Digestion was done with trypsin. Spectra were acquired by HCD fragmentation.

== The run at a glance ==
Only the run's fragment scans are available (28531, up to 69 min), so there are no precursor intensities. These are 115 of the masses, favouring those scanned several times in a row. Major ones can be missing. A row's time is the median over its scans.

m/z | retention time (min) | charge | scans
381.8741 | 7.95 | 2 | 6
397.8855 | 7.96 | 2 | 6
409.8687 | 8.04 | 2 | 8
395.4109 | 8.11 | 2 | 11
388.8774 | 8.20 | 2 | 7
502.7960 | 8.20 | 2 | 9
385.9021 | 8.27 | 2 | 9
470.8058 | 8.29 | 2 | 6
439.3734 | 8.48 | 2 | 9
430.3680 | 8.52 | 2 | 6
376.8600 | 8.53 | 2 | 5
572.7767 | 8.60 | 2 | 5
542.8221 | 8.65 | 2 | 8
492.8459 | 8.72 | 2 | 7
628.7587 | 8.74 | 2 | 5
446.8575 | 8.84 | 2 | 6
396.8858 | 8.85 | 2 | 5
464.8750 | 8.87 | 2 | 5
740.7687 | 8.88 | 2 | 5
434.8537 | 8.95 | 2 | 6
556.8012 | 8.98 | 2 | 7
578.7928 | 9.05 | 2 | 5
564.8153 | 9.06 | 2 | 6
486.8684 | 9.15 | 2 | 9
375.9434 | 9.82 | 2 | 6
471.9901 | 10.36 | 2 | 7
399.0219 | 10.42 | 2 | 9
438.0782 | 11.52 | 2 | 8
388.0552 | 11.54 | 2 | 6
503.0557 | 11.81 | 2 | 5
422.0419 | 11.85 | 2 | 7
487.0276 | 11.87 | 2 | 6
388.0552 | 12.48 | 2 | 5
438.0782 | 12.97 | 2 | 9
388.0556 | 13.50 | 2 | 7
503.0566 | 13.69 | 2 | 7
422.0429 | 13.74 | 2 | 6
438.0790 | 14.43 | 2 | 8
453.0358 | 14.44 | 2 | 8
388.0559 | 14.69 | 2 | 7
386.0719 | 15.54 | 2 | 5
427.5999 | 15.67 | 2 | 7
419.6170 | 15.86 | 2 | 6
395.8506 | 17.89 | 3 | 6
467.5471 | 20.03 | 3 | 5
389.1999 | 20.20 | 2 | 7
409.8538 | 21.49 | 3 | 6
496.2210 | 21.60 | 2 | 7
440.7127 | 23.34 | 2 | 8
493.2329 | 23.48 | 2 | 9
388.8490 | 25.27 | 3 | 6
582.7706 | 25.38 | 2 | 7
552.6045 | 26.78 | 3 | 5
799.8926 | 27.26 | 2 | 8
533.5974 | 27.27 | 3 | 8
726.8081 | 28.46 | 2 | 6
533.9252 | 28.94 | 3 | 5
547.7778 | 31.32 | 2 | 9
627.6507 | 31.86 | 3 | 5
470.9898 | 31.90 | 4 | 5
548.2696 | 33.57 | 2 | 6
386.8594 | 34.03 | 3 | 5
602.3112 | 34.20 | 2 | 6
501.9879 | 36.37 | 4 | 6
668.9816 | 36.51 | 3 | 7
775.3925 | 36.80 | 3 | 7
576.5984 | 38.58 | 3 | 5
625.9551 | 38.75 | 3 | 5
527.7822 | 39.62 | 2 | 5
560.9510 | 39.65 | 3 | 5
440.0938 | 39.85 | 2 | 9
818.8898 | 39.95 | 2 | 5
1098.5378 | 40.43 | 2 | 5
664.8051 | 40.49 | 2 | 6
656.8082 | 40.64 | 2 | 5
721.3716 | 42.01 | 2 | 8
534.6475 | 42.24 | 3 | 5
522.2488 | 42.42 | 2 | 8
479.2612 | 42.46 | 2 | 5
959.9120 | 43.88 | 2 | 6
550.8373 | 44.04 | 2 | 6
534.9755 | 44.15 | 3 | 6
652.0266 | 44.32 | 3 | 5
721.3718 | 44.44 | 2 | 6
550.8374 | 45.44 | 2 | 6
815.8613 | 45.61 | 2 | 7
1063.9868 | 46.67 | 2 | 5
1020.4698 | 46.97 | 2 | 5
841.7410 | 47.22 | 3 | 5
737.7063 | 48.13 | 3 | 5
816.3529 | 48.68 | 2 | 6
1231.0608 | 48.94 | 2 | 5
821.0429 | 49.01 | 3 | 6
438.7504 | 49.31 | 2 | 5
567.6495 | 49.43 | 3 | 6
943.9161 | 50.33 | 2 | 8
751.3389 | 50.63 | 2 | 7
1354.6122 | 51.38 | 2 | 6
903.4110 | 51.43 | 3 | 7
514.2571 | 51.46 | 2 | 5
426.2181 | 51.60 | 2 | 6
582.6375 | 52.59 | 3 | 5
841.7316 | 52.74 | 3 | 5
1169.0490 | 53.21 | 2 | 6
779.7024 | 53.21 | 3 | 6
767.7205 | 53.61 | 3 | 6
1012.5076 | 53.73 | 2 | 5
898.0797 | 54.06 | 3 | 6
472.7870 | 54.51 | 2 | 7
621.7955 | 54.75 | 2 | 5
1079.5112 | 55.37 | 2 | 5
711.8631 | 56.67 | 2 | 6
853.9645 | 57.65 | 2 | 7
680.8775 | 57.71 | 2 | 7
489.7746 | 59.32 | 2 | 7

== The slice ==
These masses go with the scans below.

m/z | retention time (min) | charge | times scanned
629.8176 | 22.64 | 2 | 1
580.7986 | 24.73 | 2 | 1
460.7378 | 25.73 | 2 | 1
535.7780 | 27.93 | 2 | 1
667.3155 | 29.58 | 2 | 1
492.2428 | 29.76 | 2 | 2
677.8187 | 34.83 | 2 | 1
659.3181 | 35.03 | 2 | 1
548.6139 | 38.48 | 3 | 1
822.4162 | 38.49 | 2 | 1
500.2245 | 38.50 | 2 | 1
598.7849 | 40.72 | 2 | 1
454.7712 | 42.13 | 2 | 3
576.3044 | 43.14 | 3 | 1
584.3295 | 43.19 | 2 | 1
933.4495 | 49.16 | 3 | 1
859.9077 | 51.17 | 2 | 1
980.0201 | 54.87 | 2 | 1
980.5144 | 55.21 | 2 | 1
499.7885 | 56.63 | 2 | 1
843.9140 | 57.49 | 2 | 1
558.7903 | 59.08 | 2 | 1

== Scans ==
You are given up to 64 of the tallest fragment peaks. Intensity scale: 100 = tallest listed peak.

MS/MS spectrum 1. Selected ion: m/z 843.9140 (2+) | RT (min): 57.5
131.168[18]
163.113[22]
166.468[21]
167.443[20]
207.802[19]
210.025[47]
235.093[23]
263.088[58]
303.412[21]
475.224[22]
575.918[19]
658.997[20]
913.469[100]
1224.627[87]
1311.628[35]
Ion assignments:
* 475.22 = y4+
* 913.47 = y8+
* 1224.63 = y11+ +PDV
* 263.09 = b2+ +MM
* 235.09 = a2+
Proposed sequence: MMLSPDVPLLDGNER (0.90)

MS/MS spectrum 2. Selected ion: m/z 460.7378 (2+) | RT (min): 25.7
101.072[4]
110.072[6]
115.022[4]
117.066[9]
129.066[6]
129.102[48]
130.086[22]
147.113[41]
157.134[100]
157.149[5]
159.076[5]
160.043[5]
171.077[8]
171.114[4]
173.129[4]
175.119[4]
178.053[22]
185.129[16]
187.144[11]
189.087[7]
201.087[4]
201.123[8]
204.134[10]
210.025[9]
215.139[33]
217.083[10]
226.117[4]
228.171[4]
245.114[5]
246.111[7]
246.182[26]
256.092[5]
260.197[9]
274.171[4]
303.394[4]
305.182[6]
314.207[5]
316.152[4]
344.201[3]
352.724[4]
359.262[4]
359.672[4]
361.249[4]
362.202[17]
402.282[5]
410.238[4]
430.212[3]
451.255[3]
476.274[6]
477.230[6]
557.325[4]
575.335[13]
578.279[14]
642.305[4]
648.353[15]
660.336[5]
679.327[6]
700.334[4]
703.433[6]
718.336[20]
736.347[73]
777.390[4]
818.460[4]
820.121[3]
Ion assignments:
* 147.11 = y1+ +K
* 204.13 = y2+ +G
* 305.18 = y3+ +T
* 362.20 = y4+ +G
* 477.23 = y5+ +D
* 578.28 = y6+ +T
* 679.33 = y7+ +T
* 736.35 = y8+ +G
* 185.13 = b2+ +AI
* 129.10 = y1-H2O+
* 130.09 = y1-NH3+
* 718.34 = y8-H2O+
* 359.67 = y8-H2O++
* 157.13 = a2+
* 159.08 = internal GT
* 171.11 = internal IG
* 189.09 = internal TD-CO
* 217.08 = internal TD
Proposed sequence: AIGTTDGTGK (0.99)

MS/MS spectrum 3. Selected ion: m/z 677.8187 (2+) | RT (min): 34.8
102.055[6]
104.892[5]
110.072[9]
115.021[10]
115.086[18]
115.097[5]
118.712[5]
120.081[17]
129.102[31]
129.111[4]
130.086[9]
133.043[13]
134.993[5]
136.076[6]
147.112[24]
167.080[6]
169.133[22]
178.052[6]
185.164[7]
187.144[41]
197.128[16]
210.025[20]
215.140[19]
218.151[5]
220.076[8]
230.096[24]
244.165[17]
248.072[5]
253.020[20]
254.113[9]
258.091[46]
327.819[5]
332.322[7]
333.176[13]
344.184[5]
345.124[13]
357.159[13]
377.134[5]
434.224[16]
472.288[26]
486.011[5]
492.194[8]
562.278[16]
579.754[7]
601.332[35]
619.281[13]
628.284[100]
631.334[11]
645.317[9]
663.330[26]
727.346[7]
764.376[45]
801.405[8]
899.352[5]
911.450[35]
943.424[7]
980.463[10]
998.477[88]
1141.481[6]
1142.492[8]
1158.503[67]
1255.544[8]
Ion assignments:
* 147.11 = y1+ +K
* 333.18 = y3+ +GE
* 434.22 = y4+ +T
* 562.28 = y6+ +GA
* 663.33 = y7+ +T
* 764.38 = y8+ +T
* 911.45 = y9+ +F
* 998.48 = y10+ +S
* 1158.50 = y11+ +C(cam)
* 579.75 = y11++
* 1255.54 = y12+ +P
* 628.28 = y12++
* 197.13 = b2+ +VP
* 357.16 = b3+ +C(cam)
* 129.10 = y1-H2O+
* 130.09 = y1-NH3+
* 645.32 = y7-H2O+
* 980.46 = y10-H2O+
* 1141.48 = y11-NH3+
* 619.28 = y12-H2O++
* 169.13 = a2+
* 230.10 = internal PC(cam)-CO
* 258.09 = internal PC(cam)
* 345.12 = internal PC(cam)S
* 492.19 = internal PC(cam)SF
* 102.06 = Imm-E
* 120.08 = Imm-F
* 133.04 = Imm-C(cam)
* 1142.49 = y11-NH3+ isotope
Proposed sequence: VPC(cam)SFTTGATGEK (0.99)

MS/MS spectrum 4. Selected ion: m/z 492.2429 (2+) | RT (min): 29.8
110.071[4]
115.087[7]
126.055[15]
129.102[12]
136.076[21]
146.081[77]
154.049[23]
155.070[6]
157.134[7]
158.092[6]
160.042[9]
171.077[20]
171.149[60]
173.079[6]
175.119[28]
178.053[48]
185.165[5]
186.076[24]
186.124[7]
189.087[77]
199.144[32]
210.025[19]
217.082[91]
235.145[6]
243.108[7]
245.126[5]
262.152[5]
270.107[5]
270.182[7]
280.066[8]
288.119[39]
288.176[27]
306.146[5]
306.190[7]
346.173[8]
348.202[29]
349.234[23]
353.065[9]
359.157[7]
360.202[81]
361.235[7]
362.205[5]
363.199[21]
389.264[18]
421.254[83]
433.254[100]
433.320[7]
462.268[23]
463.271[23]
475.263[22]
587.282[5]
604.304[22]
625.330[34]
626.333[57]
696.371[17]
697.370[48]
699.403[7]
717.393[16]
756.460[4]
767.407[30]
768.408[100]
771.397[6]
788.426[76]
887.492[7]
Ion assignments:
* 175.12 = y1+ +R
* 262.15 = y2+ +S
* 363.20 = y3+ +T
* 462.27 = y4+ +V
* 625.33 = y5+ +Y
* 696.37 = y6+ +A
* 767.41 = y7+ +A
* 217.08 = b2+ +SE
* 288.12 = b3+ +A
* 359.16 = b4+ +A
* 158.09 = y1-NH3+
* 245.13 = y2-NH3+
* 346.17 = y3-NH3+
* 270.11 = b3-H2O+
* 189.09 = a2+
* 306.15 = internal AAY
* 136.08 = Imm-Y
Proposed sequence: SEAAYVTSR (0.99)

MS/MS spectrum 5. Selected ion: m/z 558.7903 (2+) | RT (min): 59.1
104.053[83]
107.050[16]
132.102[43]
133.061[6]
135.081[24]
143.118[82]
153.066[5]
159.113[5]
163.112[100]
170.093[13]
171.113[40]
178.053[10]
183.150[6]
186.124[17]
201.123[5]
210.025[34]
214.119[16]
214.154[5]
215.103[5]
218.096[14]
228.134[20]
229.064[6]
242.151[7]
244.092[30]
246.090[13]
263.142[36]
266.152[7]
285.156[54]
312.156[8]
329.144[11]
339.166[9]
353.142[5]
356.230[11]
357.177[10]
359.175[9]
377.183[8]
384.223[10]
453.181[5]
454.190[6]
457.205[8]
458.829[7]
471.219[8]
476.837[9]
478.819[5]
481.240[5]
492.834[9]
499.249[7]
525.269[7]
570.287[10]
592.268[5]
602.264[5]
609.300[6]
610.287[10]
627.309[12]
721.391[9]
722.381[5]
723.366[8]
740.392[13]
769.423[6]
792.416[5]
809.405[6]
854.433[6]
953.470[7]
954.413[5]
Ion assignments:
* 132.10 = y1+ +L
* 263.14 = y2+ +M
* 377.18 = y3+ +N
* 171.11 = b2+ +GL
* 285.16 = b3+ +N
* 384.22 = b4+ +V
* 499.25 = b5+ +D
* 627.31 = b6+ +Q
* 740.39 = b7+ +L
* 854.43 = b8+ +N
* 359.18 = y3-H2O+
* 481.24 = b5-H2O+
* 609.30 = b6-H2O+
* 610.29 = b6-NH3+
* 722.38 = b7-H2O+
* 723.37 = b7-NH3+
* 143.12 = a2+
* 356.23 = a4+
* 186.12 = internal NV-CO
* 214.12 = internal NV
* 214.15 = internal QL-CO
* 215.10 = internal VD
* 218.10 = internal NM-CO
* 228.13 = internal LN
* 242.15 = internal QL
* 244.09 = internal DQ
* 246.09 = internal NM
* 329.14 = internal NVD
* 357.18 = internal DQL
* 457.21 = internal NVDQ
* 471.22 = internal DQLN
* 104.05 = Imm-M
Proposed sequence: GLNVDQLNML (0.99)

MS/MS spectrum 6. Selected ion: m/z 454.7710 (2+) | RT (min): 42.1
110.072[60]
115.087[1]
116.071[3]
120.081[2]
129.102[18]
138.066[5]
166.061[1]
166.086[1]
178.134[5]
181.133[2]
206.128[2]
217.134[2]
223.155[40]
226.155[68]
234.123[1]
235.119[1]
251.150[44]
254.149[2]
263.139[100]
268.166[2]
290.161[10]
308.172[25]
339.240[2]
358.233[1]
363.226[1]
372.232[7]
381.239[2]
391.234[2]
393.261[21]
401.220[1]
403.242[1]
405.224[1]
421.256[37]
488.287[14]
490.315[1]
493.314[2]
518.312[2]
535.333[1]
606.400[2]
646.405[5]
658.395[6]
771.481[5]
Ion assignments:
* 488.29 = y4+
* 658.40 = y6+ +GI
* 771.48 = y7+ +I
* 251.15 = b2+ +HI
* 308.17 = b3+ +G
* 421.26 = b4+ +I
* 129.10 = y1-H2O+
* 226.16 = y2-H2O+
* 290.16 = b3-H2O+
* 403.24 = b4-H2O+
* 223.16 = a2+
* 393.26 = a4+
* 110.07 = Imm-H
Proposed sequence: HIGIIMPK (0.45)

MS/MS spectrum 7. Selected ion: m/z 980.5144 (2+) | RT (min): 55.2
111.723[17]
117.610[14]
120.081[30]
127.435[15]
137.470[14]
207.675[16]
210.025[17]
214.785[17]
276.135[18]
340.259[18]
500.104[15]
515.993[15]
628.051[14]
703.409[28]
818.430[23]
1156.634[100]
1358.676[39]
Ion assignments:
* 703.41 = y6+
* 818.43 = y7+ +N(deam)
* 1156.63 = y10+ +PQI
* 1358.68 = y12+ +SD
* 276.14 = internal FQ
* 120.08 = Imm-F
Proposed sequence: GVFQGISDPQIN(deam)SLSQLR (0.60)

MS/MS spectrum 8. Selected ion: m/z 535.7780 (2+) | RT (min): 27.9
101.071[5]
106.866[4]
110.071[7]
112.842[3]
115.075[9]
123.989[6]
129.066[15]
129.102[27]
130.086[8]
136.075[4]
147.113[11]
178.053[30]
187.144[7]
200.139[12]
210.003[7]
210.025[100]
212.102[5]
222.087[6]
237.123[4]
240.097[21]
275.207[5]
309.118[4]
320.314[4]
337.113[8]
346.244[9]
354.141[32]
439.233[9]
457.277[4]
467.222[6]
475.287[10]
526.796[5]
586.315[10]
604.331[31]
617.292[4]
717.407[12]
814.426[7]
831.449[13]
Ion assignments:
* 147.11 = y1+ +K
* 275.21 = y2+ +K
* 346.24 = y3+ +A
* 475.29 = y4+ +E
* 604.33 = y5+ +E
* 717.41 = y6+ +L
* 831.45 = y7+ +N
* 240.10 = b2+ +(pyro)-QQ
* 354.14 = b3+ +N
* 467.22 = b4+ +L
* 129.10 = y1-H2O+
* 130.09 = y1-NH3+
* 457.28 = y4-H2O+
* 586.32 = y5-H2O+
* 814.43 = y7-NH3+
* 222.09 = b2-H2O+
* 337.11 = b3-NH3+
* 212.10 = a2+
* 439.23 = a4+
* 200.14 = internal AK
* 101.07 = Imm-Q
Proposed sequence: (pyro)-QQNLEEAKK (0.99)

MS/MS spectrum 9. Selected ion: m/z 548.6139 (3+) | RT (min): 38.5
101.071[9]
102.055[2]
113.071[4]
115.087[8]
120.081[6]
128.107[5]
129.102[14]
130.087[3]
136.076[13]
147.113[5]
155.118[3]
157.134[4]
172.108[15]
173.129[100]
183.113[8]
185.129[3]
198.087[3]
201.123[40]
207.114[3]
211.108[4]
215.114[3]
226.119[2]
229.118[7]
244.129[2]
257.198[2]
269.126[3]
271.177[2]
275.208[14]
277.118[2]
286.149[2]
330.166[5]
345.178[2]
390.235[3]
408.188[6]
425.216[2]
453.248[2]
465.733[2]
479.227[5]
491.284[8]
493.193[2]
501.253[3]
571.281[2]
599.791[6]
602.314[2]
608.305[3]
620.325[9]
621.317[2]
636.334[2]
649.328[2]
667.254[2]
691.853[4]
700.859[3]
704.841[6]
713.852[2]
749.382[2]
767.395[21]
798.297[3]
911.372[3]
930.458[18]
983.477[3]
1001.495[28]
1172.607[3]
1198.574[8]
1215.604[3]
Ion assignments:
* 147.11 = y1+ +K
* 275.21 = y2+ +K
* 390.24 = y3+ +D
* 491.28 = y4+ +T
* 620.33 = y5+ +E
* 767.40 = y6+ +F
* 930.46 = y7+ +Y
* 465.73 = y7++
* 1001.50 = y8+ +A
* 501.25 = y8++
* 1215.60 = y10+ +GR(cit)
* 608.31 = y10++
* 201.12 = b2+ +TV
* 330.17 = b3+ +E
* 129.10 = y1-H2O+
* 130.09 = y1-NH3+
* 257.20 = y2-H2O+
* 602.31 = y5-H2O+
* 749.38 = y6-H2O+
* 983.48 = y8-H2O+
* 571.28 = y9-NH3++
* 1198.57 = y10-NH3+
* 599.79 = y10-NH3++
* 649.33 = y11-NH3++
* 713.85 = y12-NH3++
* 183.11 = b2-H2O+
* 173.13 = a2+
* 211.11 = internal VE-H2O
* 215.11 = internal GR(cit)
* 229.12 = internal VE
* 244.13 = internal DK
* 277.12 = internal FE
* 286.15 = internal GR(cit)A
* 345.18 = internal TDK
* 493.19 = internal FETD
* 102.06 = Imm-E
* 120.08 = Imm-F
* 136.08 = Imm-Y
Proposed sequence: TVEVGR(cit)AYFETDKK (0.90)

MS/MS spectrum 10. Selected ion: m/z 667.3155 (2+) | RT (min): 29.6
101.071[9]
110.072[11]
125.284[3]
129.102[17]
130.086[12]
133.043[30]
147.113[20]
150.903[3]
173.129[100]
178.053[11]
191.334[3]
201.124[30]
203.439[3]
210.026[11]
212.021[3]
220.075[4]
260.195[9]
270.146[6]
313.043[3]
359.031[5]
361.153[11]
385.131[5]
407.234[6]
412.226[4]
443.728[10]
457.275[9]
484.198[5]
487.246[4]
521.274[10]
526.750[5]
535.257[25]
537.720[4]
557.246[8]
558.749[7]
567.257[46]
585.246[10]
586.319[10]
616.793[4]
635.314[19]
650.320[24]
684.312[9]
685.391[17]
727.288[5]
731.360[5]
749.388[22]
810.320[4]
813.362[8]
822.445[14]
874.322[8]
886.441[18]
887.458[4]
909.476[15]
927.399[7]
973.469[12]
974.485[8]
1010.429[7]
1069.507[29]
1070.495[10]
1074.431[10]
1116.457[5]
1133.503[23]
Ion assignments:
* 147.11 = y1+ +K
* 260.20 = y2+ +I
* 407.23 = y3+ +M(ox)
* 521.27 = y4+ +N
* 650.32 = y5+ +E
* 749.39 = y6+ +V
* 886.44 = y7+ +H
* 443.73 = y7++
* 973.47 = y8+ +S
* 487.25 = y8++
* 1133.50 = y9+ +C(cam)
* 567.26 = y9++
* 616.79 = y10++ +V
* 201.12 = b2+ +TV
* 361.15 = b3+ +C(cam)
* 585.25 = b5+ +SH
* 684.31 = b6+ +V
* 813.36 = b7+ +E
* 927.40 = b8+ +N
* 1074.43 = b9+ +M(ox)
* 537.72 = b9++
* 129.10 = y1-H2O+
* 130.09 = y1-NH3+
* 457.28 = y4-CH4SO+
* 586.32 = y5-CH4SO+
* 685.39 = y6-CH4SO+
* 822.45 = y7-CH4SO+
* 909.48 = y8-CH4SO+
* 1069.51 = y9-CH4SO+
* 535.26 = y9-CH4SO++
* 558.75 = y9-NH3++
* 1010.43 = b9-CH4SO+
* 173.13 = a2+
* 557.25 = a5+
* 635.31 = prec-CH4SO++
* 385.13 = internal C(cam)SH
* 484.20 = internal VC(cam)SH
* 110.07 = Imm-H
* 133.04 = Imm-C(cam)
Proposed sequence: TVC(cam)SHVENM(ox)IK (0.99)

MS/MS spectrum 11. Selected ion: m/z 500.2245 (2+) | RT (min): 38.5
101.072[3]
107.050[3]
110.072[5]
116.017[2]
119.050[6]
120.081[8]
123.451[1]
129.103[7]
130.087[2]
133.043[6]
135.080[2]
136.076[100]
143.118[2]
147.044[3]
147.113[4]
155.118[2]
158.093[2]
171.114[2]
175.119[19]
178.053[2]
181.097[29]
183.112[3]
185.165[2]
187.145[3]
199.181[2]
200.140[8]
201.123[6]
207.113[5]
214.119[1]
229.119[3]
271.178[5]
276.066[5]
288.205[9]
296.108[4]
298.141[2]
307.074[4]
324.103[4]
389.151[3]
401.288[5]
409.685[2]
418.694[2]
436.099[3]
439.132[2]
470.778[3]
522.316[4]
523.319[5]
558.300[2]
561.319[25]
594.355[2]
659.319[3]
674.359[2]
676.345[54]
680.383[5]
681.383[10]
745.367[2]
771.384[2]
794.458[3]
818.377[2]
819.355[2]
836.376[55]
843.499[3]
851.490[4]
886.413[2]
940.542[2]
Ion assignments:
* 175.12 = y1+ +R
* 288.21 = y2+ +L
* 401.29 = y3+ +L
* 561.32 = y4+ +C(cam)
* 676.35 = y5+ +D
* 836.38 = y6+ +C(cam)
* 418.69 = y6++
* 324.10 = b2+ +YC(cam)
* 439.13 = b3+ +D
* 158.09 = y1-NH3+
* 271.18 = y2-NH3+
* 659.32 = y5-NH3+
* 819.36 = y6-NH3+
* 409.69 = y6-H2O++
* 296.11 = a2+
* 276.07 = internal C(cam)D
* 389.15 = internal DC(cam)L
* 436.10 = internal C(cam)DC(cam)
* 133.04 = Imm-C(cam)
* 136.08 = Imm-Y
Proposed sequence: YC(cam)DC(cam)LLR (0.99)

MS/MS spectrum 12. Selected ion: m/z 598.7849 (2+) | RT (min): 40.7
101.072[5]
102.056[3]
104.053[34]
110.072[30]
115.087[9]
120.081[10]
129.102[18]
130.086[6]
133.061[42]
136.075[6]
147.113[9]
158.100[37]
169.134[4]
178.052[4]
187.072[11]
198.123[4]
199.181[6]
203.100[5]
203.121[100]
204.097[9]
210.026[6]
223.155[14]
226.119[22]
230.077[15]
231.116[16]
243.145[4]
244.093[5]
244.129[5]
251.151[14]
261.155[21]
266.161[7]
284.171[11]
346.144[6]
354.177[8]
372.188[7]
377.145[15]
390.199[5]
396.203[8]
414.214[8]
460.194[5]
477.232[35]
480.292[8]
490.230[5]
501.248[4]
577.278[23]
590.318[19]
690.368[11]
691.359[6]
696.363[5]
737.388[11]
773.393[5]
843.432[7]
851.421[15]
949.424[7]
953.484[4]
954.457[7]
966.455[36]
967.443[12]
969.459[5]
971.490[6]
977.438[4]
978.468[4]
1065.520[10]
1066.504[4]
Ion assignments:
* 147.11 = y1+ +K
* 261.16 = y2+ +N
* 390.20 = y3+ +E
* 477.23 = y4+ +S
* 590.32 = y5+ +I
* 737.39 = y6+ +F
* 851.42 = y7+ +N
* 966.46 = y8+ +D
* 1065.52 = y9+ +V
* 231.12 = b2+ +MV
* 346.14 = b3+ +D
* 129.10 = y1-H2O+
* 130.09 = y1-NH3+
* 243.15 = y2-H2O+
* 244.13 = y2-NH3+
* 372.19 = y3-H2O+
* 949.42 = y8-NH3+
* 203.12 = a2+
* 230.08 = internal DN
* 244.09 = internal EN
* 377.15 = internal DNF
* 490.23 = internal DNFI
* 102.06 = Imm-E
* 104.05 = Imm-M
* 120.08 = Imm-F
Proposed sequence: MVDNFISENK (0.99)

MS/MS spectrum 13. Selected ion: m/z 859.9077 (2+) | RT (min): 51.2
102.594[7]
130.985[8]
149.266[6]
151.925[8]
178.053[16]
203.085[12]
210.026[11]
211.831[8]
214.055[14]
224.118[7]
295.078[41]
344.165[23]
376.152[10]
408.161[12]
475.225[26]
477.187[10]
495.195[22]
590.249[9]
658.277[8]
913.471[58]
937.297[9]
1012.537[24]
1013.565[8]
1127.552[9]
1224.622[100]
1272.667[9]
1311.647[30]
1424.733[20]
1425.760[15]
Compared with scan 1, this peptide measures about 31.99 Da heavier. The peaks in common include that scan's y4+, y8+ and y11+. Shifted by that mass: scan 1's b2+ to 295.08.
Ion assignments:
* 475.23 = y4+
* 590.25 = y5+ +D
* 913.47 = y8+ +PLL
* 1012.54 = y9+ +V
* 1127.55 = y10+ +D
* 1224.62 = y11+ +P
* 1311.65 = y12+ +S
* 1424.73 = y13+ +L
* 295.08 = b2+ +M(ox)M(ox)
* 408.16 = b3+ +L
* 495.20 = b4+ +S
* 344.17 = b3-CH4SO+
* 477.19 = b4-H2O+
Proposed sequence: M(ox)M(ox)LSPDVPLLDGNER (0.99)

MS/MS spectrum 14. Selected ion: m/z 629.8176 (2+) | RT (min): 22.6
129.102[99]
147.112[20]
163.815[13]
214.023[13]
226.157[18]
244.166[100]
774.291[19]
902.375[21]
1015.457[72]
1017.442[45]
Ion assignments:
* 147.11 = y1+ +K
* 244.17 = y2+ +P
* 1017.44 = y9+
* 1015.46 = b9+
* 129.10 = y1-H2O+
* 226.16 = y2-H2O+
Proposed sequence: LKGDEDKNDPK (0.90)

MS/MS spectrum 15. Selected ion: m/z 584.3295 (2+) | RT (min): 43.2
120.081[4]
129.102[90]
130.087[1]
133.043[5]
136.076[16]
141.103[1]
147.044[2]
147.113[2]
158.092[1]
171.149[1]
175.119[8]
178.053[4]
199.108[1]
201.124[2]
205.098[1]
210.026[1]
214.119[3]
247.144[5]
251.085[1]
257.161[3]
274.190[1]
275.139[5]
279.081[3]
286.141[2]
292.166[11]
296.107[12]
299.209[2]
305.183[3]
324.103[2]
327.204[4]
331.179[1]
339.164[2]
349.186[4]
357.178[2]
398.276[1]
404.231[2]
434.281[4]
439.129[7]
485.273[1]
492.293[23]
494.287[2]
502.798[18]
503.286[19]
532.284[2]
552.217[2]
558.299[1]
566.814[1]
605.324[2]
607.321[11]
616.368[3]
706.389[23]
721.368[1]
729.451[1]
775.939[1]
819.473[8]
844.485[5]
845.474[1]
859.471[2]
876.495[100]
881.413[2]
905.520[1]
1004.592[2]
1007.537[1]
Ion assignments:
* 175.12 = y1+ +R
* 274.19 = y2+ +V
* 492.29 = y4+ +AF
* 607.32 = y5+ +D
* 706.39 = y6+ +V
* 819.47 = y7+ +I
* 876.50 = y8+ +G
* 1004.59 = y9+ +K
* 502.80 = y9++
* 292.17 = b2+ +YK
* 349.19 = b3+ +G
* 158.09 = y1-NH3+
* 257.16 = y2-NH3+
* 404.23 = y3-NH3+
* 859.47 = y8-NH3+
* 494.29 = y9-NH3++
* 275.14 = b2-NH3+
* 331.18 = b3-H2O+
* 247.14 = internal FV
* 286.14 = internal VDA
* 299.21 = internal KGI
* 398.28 = internal KGIV
* 120.08 = Imm-F
* 136.08 = Imm-Y
Proposed sequence: YKGIVDAFVR (0.99)
Looks chimeric with: C(cam)YDLIPTSAK (2+, m/z 584.29): y1+ 147.11, y3+ 305.18, b2+ 324.10, b3+ 439.13, y5+ 503.29, b4+ 552.22, y6+ 616.37, y7+ 729.45, y8+ 844.49, y9+ 1007.54

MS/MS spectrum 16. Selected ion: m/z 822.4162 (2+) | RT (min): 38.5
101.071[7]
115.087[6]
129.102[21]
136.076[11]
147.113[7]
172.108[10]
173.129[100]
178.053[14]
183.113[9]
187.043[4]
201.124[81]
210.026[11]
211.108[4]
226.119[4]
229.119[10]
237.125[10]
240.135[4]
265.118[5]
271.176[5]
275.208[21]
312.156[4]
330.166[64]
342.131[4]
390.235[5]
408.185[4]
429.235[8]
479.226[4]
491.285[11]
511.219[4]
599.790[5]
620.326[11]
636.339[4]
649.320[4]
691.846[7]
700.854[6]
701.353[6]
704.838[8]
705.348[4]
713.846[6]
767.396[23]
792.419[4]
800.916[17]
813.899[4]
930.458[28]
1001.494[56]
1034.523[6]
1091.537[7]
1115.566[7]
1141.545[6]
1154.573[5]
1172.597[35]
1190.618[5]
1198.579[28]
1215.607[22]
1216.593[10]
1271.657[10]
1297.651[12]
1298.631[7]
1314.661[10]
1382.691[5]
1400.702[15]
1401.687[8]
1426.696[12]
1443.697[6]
The same neutral mass as scan 9, in a different charge state and at about the same time. Shared peaks include scan 9's y2+, y3+, y4+, y5+, y6+, y7+, y8+ and y10+.
Ion assignments:
* 147.11 = y1+ +K
* 275.21 = y2+ +K
* 390.24 = y3+ +D
* 491.29 = y4+ +T
* 620.33 = y5+ +E
* 767.40 = y6+ +F
* 930.46 = y7+ +Y
* 1001.49 = y8+ +A
* 1215.61 = y10+ +GR(cit)
* 1314.66 = y11+ +V
* 201.12 = b2+ +TV
* 330.17 = b3+ +E
* 429.24 = b4+ +V
* 129.10 = y1-H2O+
* 1141.55 = y9-NH3+
* 1198.58 = y10-NH3+
* 599.79 = y10-NH3++
* 1297.65 = y11-NH3+
* 649.32 = y11-NH3++
* 1426.70 = y12-NH3+
* 713.85 = y12-NH3++
* 183.11 = b2-H2O+
* 312.16 = b3-H2O+
* 173.13 = a2+
* 813.90 = prec-NH3++
* 211.11 = internal VE-H2O
* 229.12 = internal VE
* 511.22 = internal AYFE
* 136.08 = Imm-Y
Proposed sequence: TVEVGR(cit)AYFETDKK (0.90)

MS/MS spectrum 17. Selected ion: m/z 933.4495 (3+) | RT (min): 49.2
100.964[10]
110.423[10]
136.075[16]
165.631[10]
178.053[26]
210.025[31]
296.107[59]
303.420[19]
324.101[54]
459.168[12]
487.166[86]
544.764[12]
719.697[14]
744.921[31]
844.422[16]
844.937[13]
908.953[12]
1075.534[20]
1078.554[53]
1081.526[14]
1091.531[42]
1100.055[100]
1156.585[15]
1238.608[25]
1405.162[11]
Ion assignments:
* 1075.53 = y10+
* 844.42 = y15++
* 908.95 = y16++ +E
* 1100.06 = y20++
* 1156.59 = y21++ +L
* 324.10 = b2+ +C(cam)Y
* 487.17 = b3+ +Y
* 1091.53 = y20-NH3++
* 296.11 = a2+
* 459.17 = a3+
* 136.08 = Imm-Y
Proposed sequence: C(cam)YYLPGAR(cit)EPFRPDAPAYAAQVER (0.90)

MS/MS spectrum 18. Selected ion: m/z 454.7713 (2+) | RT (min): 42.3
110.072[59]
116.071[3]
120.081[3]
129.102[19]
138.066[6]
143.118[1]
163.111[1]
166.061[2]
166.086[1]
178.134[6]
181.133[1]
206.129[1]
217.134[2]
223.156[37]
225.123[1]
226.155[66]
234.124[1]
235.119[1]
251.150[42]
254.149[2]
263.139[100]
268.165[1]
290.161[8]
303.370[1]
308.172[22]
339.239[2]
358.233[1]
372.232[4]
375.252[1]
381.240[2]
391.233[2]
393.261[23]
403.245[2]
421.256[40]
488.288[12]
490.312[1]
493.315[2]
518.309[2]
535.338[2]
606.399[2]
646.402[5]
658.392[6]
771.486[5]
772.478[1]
Ion assignments:
* 488.29 = y4+
* 658.39 = y6+ +GI
* 771.49 = y7+ +I
* 251.15 = b2+ +HI
* 308.17 = b3+ +G
* 421.26 = b4+ +I
* 129.10 = y1-H2O+
* 226.16 = y2-H2O+
* 290.16 = b3-H2O+
* 403.25 = b4-H2O+
* 223.16 = a2+
* 393.26 = a4+
* 110.07 = Imm-H
Proposed sequence: HIGIIMPK (0.45)

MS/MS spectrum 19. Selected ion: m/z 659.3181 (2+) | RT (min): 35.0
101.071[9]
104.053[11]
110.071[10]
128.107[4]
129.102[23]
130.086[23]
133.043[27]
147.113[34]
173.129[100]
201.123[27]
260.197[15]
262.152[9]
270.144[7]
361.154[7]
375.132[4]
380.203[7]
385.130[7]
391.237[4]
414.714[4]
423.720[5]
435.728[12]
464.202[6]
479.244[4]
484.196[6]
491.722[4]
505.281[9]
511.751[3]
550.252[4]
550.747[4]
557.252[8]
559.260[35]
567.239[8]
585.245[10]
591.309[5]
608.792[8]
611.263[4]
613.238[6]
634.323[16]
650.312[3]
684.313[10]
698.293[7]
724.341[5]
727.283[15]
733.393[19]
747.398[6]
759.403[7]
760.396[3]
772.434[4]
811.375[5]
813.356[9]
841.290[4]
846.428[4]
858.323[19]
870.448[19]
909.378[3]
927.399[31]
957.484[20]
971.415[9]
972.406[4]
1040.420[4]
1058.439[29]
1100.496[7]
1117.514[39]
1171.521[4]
Relative to scan 10, this peptide measures about 15.99 Da lighter. Shared peaks include scan 10's b2+, b3+, b5+, b6+, b7+, b8+, y1+ and y2+. Moved by the same mass: that scan's b9+ to 1058.44, y3+ to 391.24, y4+ to 505.28, y5+ to 634.32, y6+ to 733.39.
Ion assignments:
* 147.11 = y1+ +K
* 260.20 = y2+ +I
* 391.24 = y3+ +M
* 505.28 = y4+ +N
* 634.32 = y5+ +E
* 733.39 = y6+ +V
* 870.45 = y7+ +H
* 435.73 = y7++
* 957.48 = y8+ +S
* 479.24 = y8++
* 1117.51 = y9+ +C(cam)
* 559.26 = y9++
* 608.79 = y10++ +V
* 201.12 = b2+ +TV
* 361.15 = b3+ +C(cam)
* 585.25 = b5+ +SH
* 684.31 = b6+ +V
* 813.36 = b7+ +E
* 927.40 = b8+ +N
* 464.20 = b8++
* 1058.44 = b9+ +M
* 1171.52 = b10+ +I
* 129.10 = y1-H2O+
* 130.09 = y1-NH3+
* 1100.50 = y9-NH3+
* 550.25 = y9-H2O++
* 550.75 = y9-NH3++
* 567.24 = b5-H2O+
* 1040.42 = b9-H2O+
* 173.13 = a2+
* 557.25 = a5+
* 650.31 = prec-H2O++
* 375.13 = internal ENM
* 385.13 = internal C(cam)SH
* 484.20 = internal VC(cam)SH
* 104.05 = Imm-M
* 110.07 = Imm-H
* 133.04 = Imm-C(cam)
Proposed sequence: TVC(cam)SHVENMIK (0.99)

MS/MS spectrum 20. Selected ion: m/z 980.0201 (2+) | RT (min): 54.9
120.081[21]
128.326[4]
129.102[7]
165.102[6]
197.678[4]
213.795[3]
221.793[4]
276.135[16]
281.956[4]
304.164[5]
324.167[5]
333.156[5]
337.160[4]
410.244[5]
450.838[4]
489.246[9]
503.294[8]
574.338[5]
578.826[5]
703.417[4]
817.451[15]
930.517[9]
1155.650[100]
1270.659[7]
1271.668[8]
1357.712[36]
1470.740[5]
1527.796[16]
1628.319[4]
Ion assignments:
* 503.29 = y4+
* 703.42 = y6+ +SL
* 817.45 = y7+ +N
* 1155.65 = y10+ +PQI
* 1270.66 = y11+ +D
* 1357.71 = y12+ +S
* 1527.80 = y14+ +GI
* 304.16 = b3+ +GVF
* 489.25 = b5+ +QG
* 129.10 = a2+
* 276.14 = internal FQ
* 333.16 = internal FQG
* 120.08 = Imm-F
* 1271.67 = y11+ isotope
Proposed sequence: GVFQGISDPQINSLSQLR (0.99)

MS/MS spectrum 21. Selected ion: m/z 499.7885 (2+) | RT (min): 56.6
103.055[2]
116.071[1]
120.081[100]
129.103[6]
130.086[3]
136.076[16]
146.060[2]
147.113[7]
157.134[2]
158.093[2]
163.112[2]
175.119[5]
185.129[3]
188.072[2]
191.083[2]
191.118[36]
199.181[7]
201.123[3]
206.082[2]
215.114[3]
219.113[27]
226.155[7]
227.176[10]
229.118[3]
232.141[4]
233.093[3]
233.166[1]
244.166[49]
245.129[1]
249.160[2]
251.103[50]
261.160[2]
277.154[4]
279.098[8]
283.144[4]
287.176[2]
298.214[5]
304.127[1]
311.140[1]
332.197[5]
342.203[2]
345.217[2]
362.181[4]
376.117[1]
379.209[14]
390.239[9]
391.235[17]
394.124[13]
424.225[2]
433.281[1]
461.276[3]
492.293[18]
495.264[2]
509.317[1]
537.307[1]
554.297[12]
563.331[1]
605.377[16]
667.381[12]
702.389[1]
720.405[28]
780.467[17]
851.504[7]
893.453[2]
Ion assignments:
* 147.11 = y1+ +K
* 244.17 = y2+ +P
* 391.24 = y3+ +F
* 554.30 = y4+ +Y
* 667.38 = y5+ +L
* 780.47 = y6+ +L
* 851.50 = y7+ +A
* 219.11 = b2+ +FA
* 332.20 = b3+ +L
* 129.10 = y1-H2O+
* 130.09 = y1-NH3+
* 226.16 = y2-H2O+
* 191.12 = a2+
* 157.13 = internal AL-CO
* 185.13 = internal AL
* 199.18 = internal LL-CO
* 227.18 = internal LL
* 245.13 = internal FP
* 249.16 = internal LY-CO
* 277.15 = internal LY
* 283.14 = internal YF-CO
* 298.21 = internal ALL
* 311.14 = internal YF
* 390.24 = internal LLY
* 424.23 = internal LYF
* 461.28 = internal ALLY
* 537.31 = internal LLYF
* 120.08 = Imm-F
* 136.08 = Imm-Y
Proposed sequence: FALLYFPK (0.99)
Looks chimeric with: DYDLLFGR (2+, m/z 499.75): y1+ 175.12, y2+ 232.14, b2+ 279.10, y3+ 379.21, b3+ 394.12, y4+ 492.29, y5+ 605.38, y6+ 720.41

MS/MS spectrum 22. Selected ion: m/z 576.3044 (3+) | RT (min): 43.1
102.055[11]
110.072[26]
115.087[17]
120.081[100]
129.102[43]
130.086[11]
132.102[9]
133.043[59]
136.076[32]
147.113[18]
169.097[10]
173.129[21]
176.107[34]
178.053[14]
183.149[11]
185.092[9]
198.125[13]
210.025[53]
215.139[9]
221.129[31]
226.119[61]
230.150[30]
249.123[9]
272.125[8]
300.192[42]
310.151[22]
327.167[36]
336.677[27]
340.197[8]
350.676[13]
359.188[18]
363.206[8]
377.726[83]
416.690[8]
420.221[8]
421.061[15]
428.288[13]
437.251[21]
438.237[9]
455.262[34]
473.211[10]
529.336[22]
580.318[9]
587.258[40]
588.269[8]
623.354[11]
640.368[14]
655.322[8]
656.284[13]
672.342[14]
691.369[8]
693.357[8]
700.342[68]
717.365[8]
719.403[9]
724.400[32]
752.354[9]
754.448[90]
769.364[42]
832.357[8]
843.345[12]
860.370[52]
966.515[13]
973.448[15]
Ion assignments:
* 132.10 = y1+ +I
* 300.19 = y3+ +PA
* 428.29 = y4+ +K
* 529.34 = y5+ +T
* 754.45 = y7+ +PQ
* 377.73 = y7++
* 310.15 = b3+ +TAH
* 473.21 = b4+ +Y
* 587.26 = b5+ +N
* 700.34 = b6+ +L
* 350.68 = b6++
* 860.37 = b7+ +C(cam)
* 973.45 = b8+ +L
* 640.37 = y6-NH3+
* 843.35 = b7-NH3+
* 672.34 = a6+
* 327.17 = internal PQT
* 455.26 = internal PQTK
* 623.35 = internal PQTKPA
* 110.07 = Imm-H
* 133.04 = Imm-C(cam)
* 136.08 = Imm-Y
Proposed sequence: TAHYNLC(cam)LPQTKPAI (0.99)

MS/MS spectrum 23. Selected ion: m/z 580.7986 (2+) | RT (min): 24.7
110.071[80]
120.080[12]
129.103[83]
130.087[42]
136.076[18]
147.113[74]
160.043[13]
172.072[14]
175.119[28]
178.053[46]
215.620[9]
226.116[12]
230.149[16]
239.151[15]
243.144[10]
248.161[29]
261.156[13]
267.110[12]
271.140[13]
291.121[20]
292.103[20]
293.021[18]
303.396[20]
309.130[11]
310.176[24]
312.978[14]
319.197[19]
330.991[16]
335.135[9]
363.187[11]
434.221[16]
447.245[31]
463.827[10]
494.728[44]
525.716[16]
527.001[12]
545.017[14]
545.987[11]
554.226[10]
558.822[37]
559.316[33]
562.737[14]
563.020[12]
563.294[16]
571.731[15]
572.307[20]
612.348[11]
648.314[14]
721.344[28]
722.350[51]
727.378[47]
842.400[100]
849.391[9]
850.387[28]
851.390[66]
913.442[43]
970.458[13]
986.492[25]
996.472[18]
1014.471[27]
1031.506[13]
Ion assignments:
* 147.11 = y1+ +K
* 248.16 = y2+ +T
* 319.20 = y3+ +A
* 434.22 = y4+ +D
* 648.31 = y6+ +VD
* 612.35 = b5+
* 727.38 = b6+ +D
* 842.40 = b7+ +D
* 913.44 = b8+ +A
* 1014.47 = b9+ +T
* 129.10 = y1-H2O+
* 130.09 = y1-NH3+
* 230.15 = y2-H2O+
* 239.15 = b2-NH3+
* 996.47 = b9-H2O+
* 986.49 = a9+
Proposed sequence: VRQEVDDATK (0.99)

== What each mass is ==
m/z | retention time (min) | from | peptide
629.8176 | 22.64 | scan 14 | LKGDEDKNDPK
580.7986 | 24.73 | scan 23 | VRQEVDDATK
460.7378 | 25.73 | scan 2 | AIGTTDGTGK
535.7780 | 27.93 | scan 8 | (pyro)-QQNLEEAKK
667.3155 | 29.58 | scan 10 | TVC(cam)SHVENM(ox)IK
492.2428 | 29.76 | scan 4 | SEAAYVTSR
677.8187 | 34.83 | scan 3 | VPC(cam)SFTTGATGEK
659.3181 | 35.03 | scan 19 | TVC(cam)SHVENMIK
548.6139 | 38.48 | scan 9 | TVEVGR(cit)AYFETDKK
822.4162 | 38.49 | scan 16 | TVEVGR(cit)AYFETDKK
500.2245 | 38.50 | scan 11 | YC(cam)DC(cam)LLR
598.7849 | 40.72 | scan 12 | MVDNFISENK
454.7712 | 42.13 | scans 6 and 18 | HIGIIMPK (only a guess)
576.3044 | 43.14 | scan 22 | TAHYNLC(cam)LPQTKPAI
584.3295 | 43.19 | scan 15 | YKGIVDAFVR
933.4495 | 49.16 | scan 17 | C(cam)YYLPGAR(cit)EPFRPDAPAYAAQVER
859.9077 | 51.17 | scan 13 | M(ox)M(ox)LSPDVPLLDGNER
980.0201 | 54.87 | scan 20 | GVFQGISDPQINSLSQLR
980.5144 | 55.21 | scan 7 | GVFQGISDPQIN(deam)SLSQLR (uncertain)
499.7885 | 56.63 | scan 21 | FALLYFPK
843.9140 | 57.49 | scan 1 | MMLSPDVPLLDGNER
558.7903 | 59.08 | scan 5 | GLNVDQLNML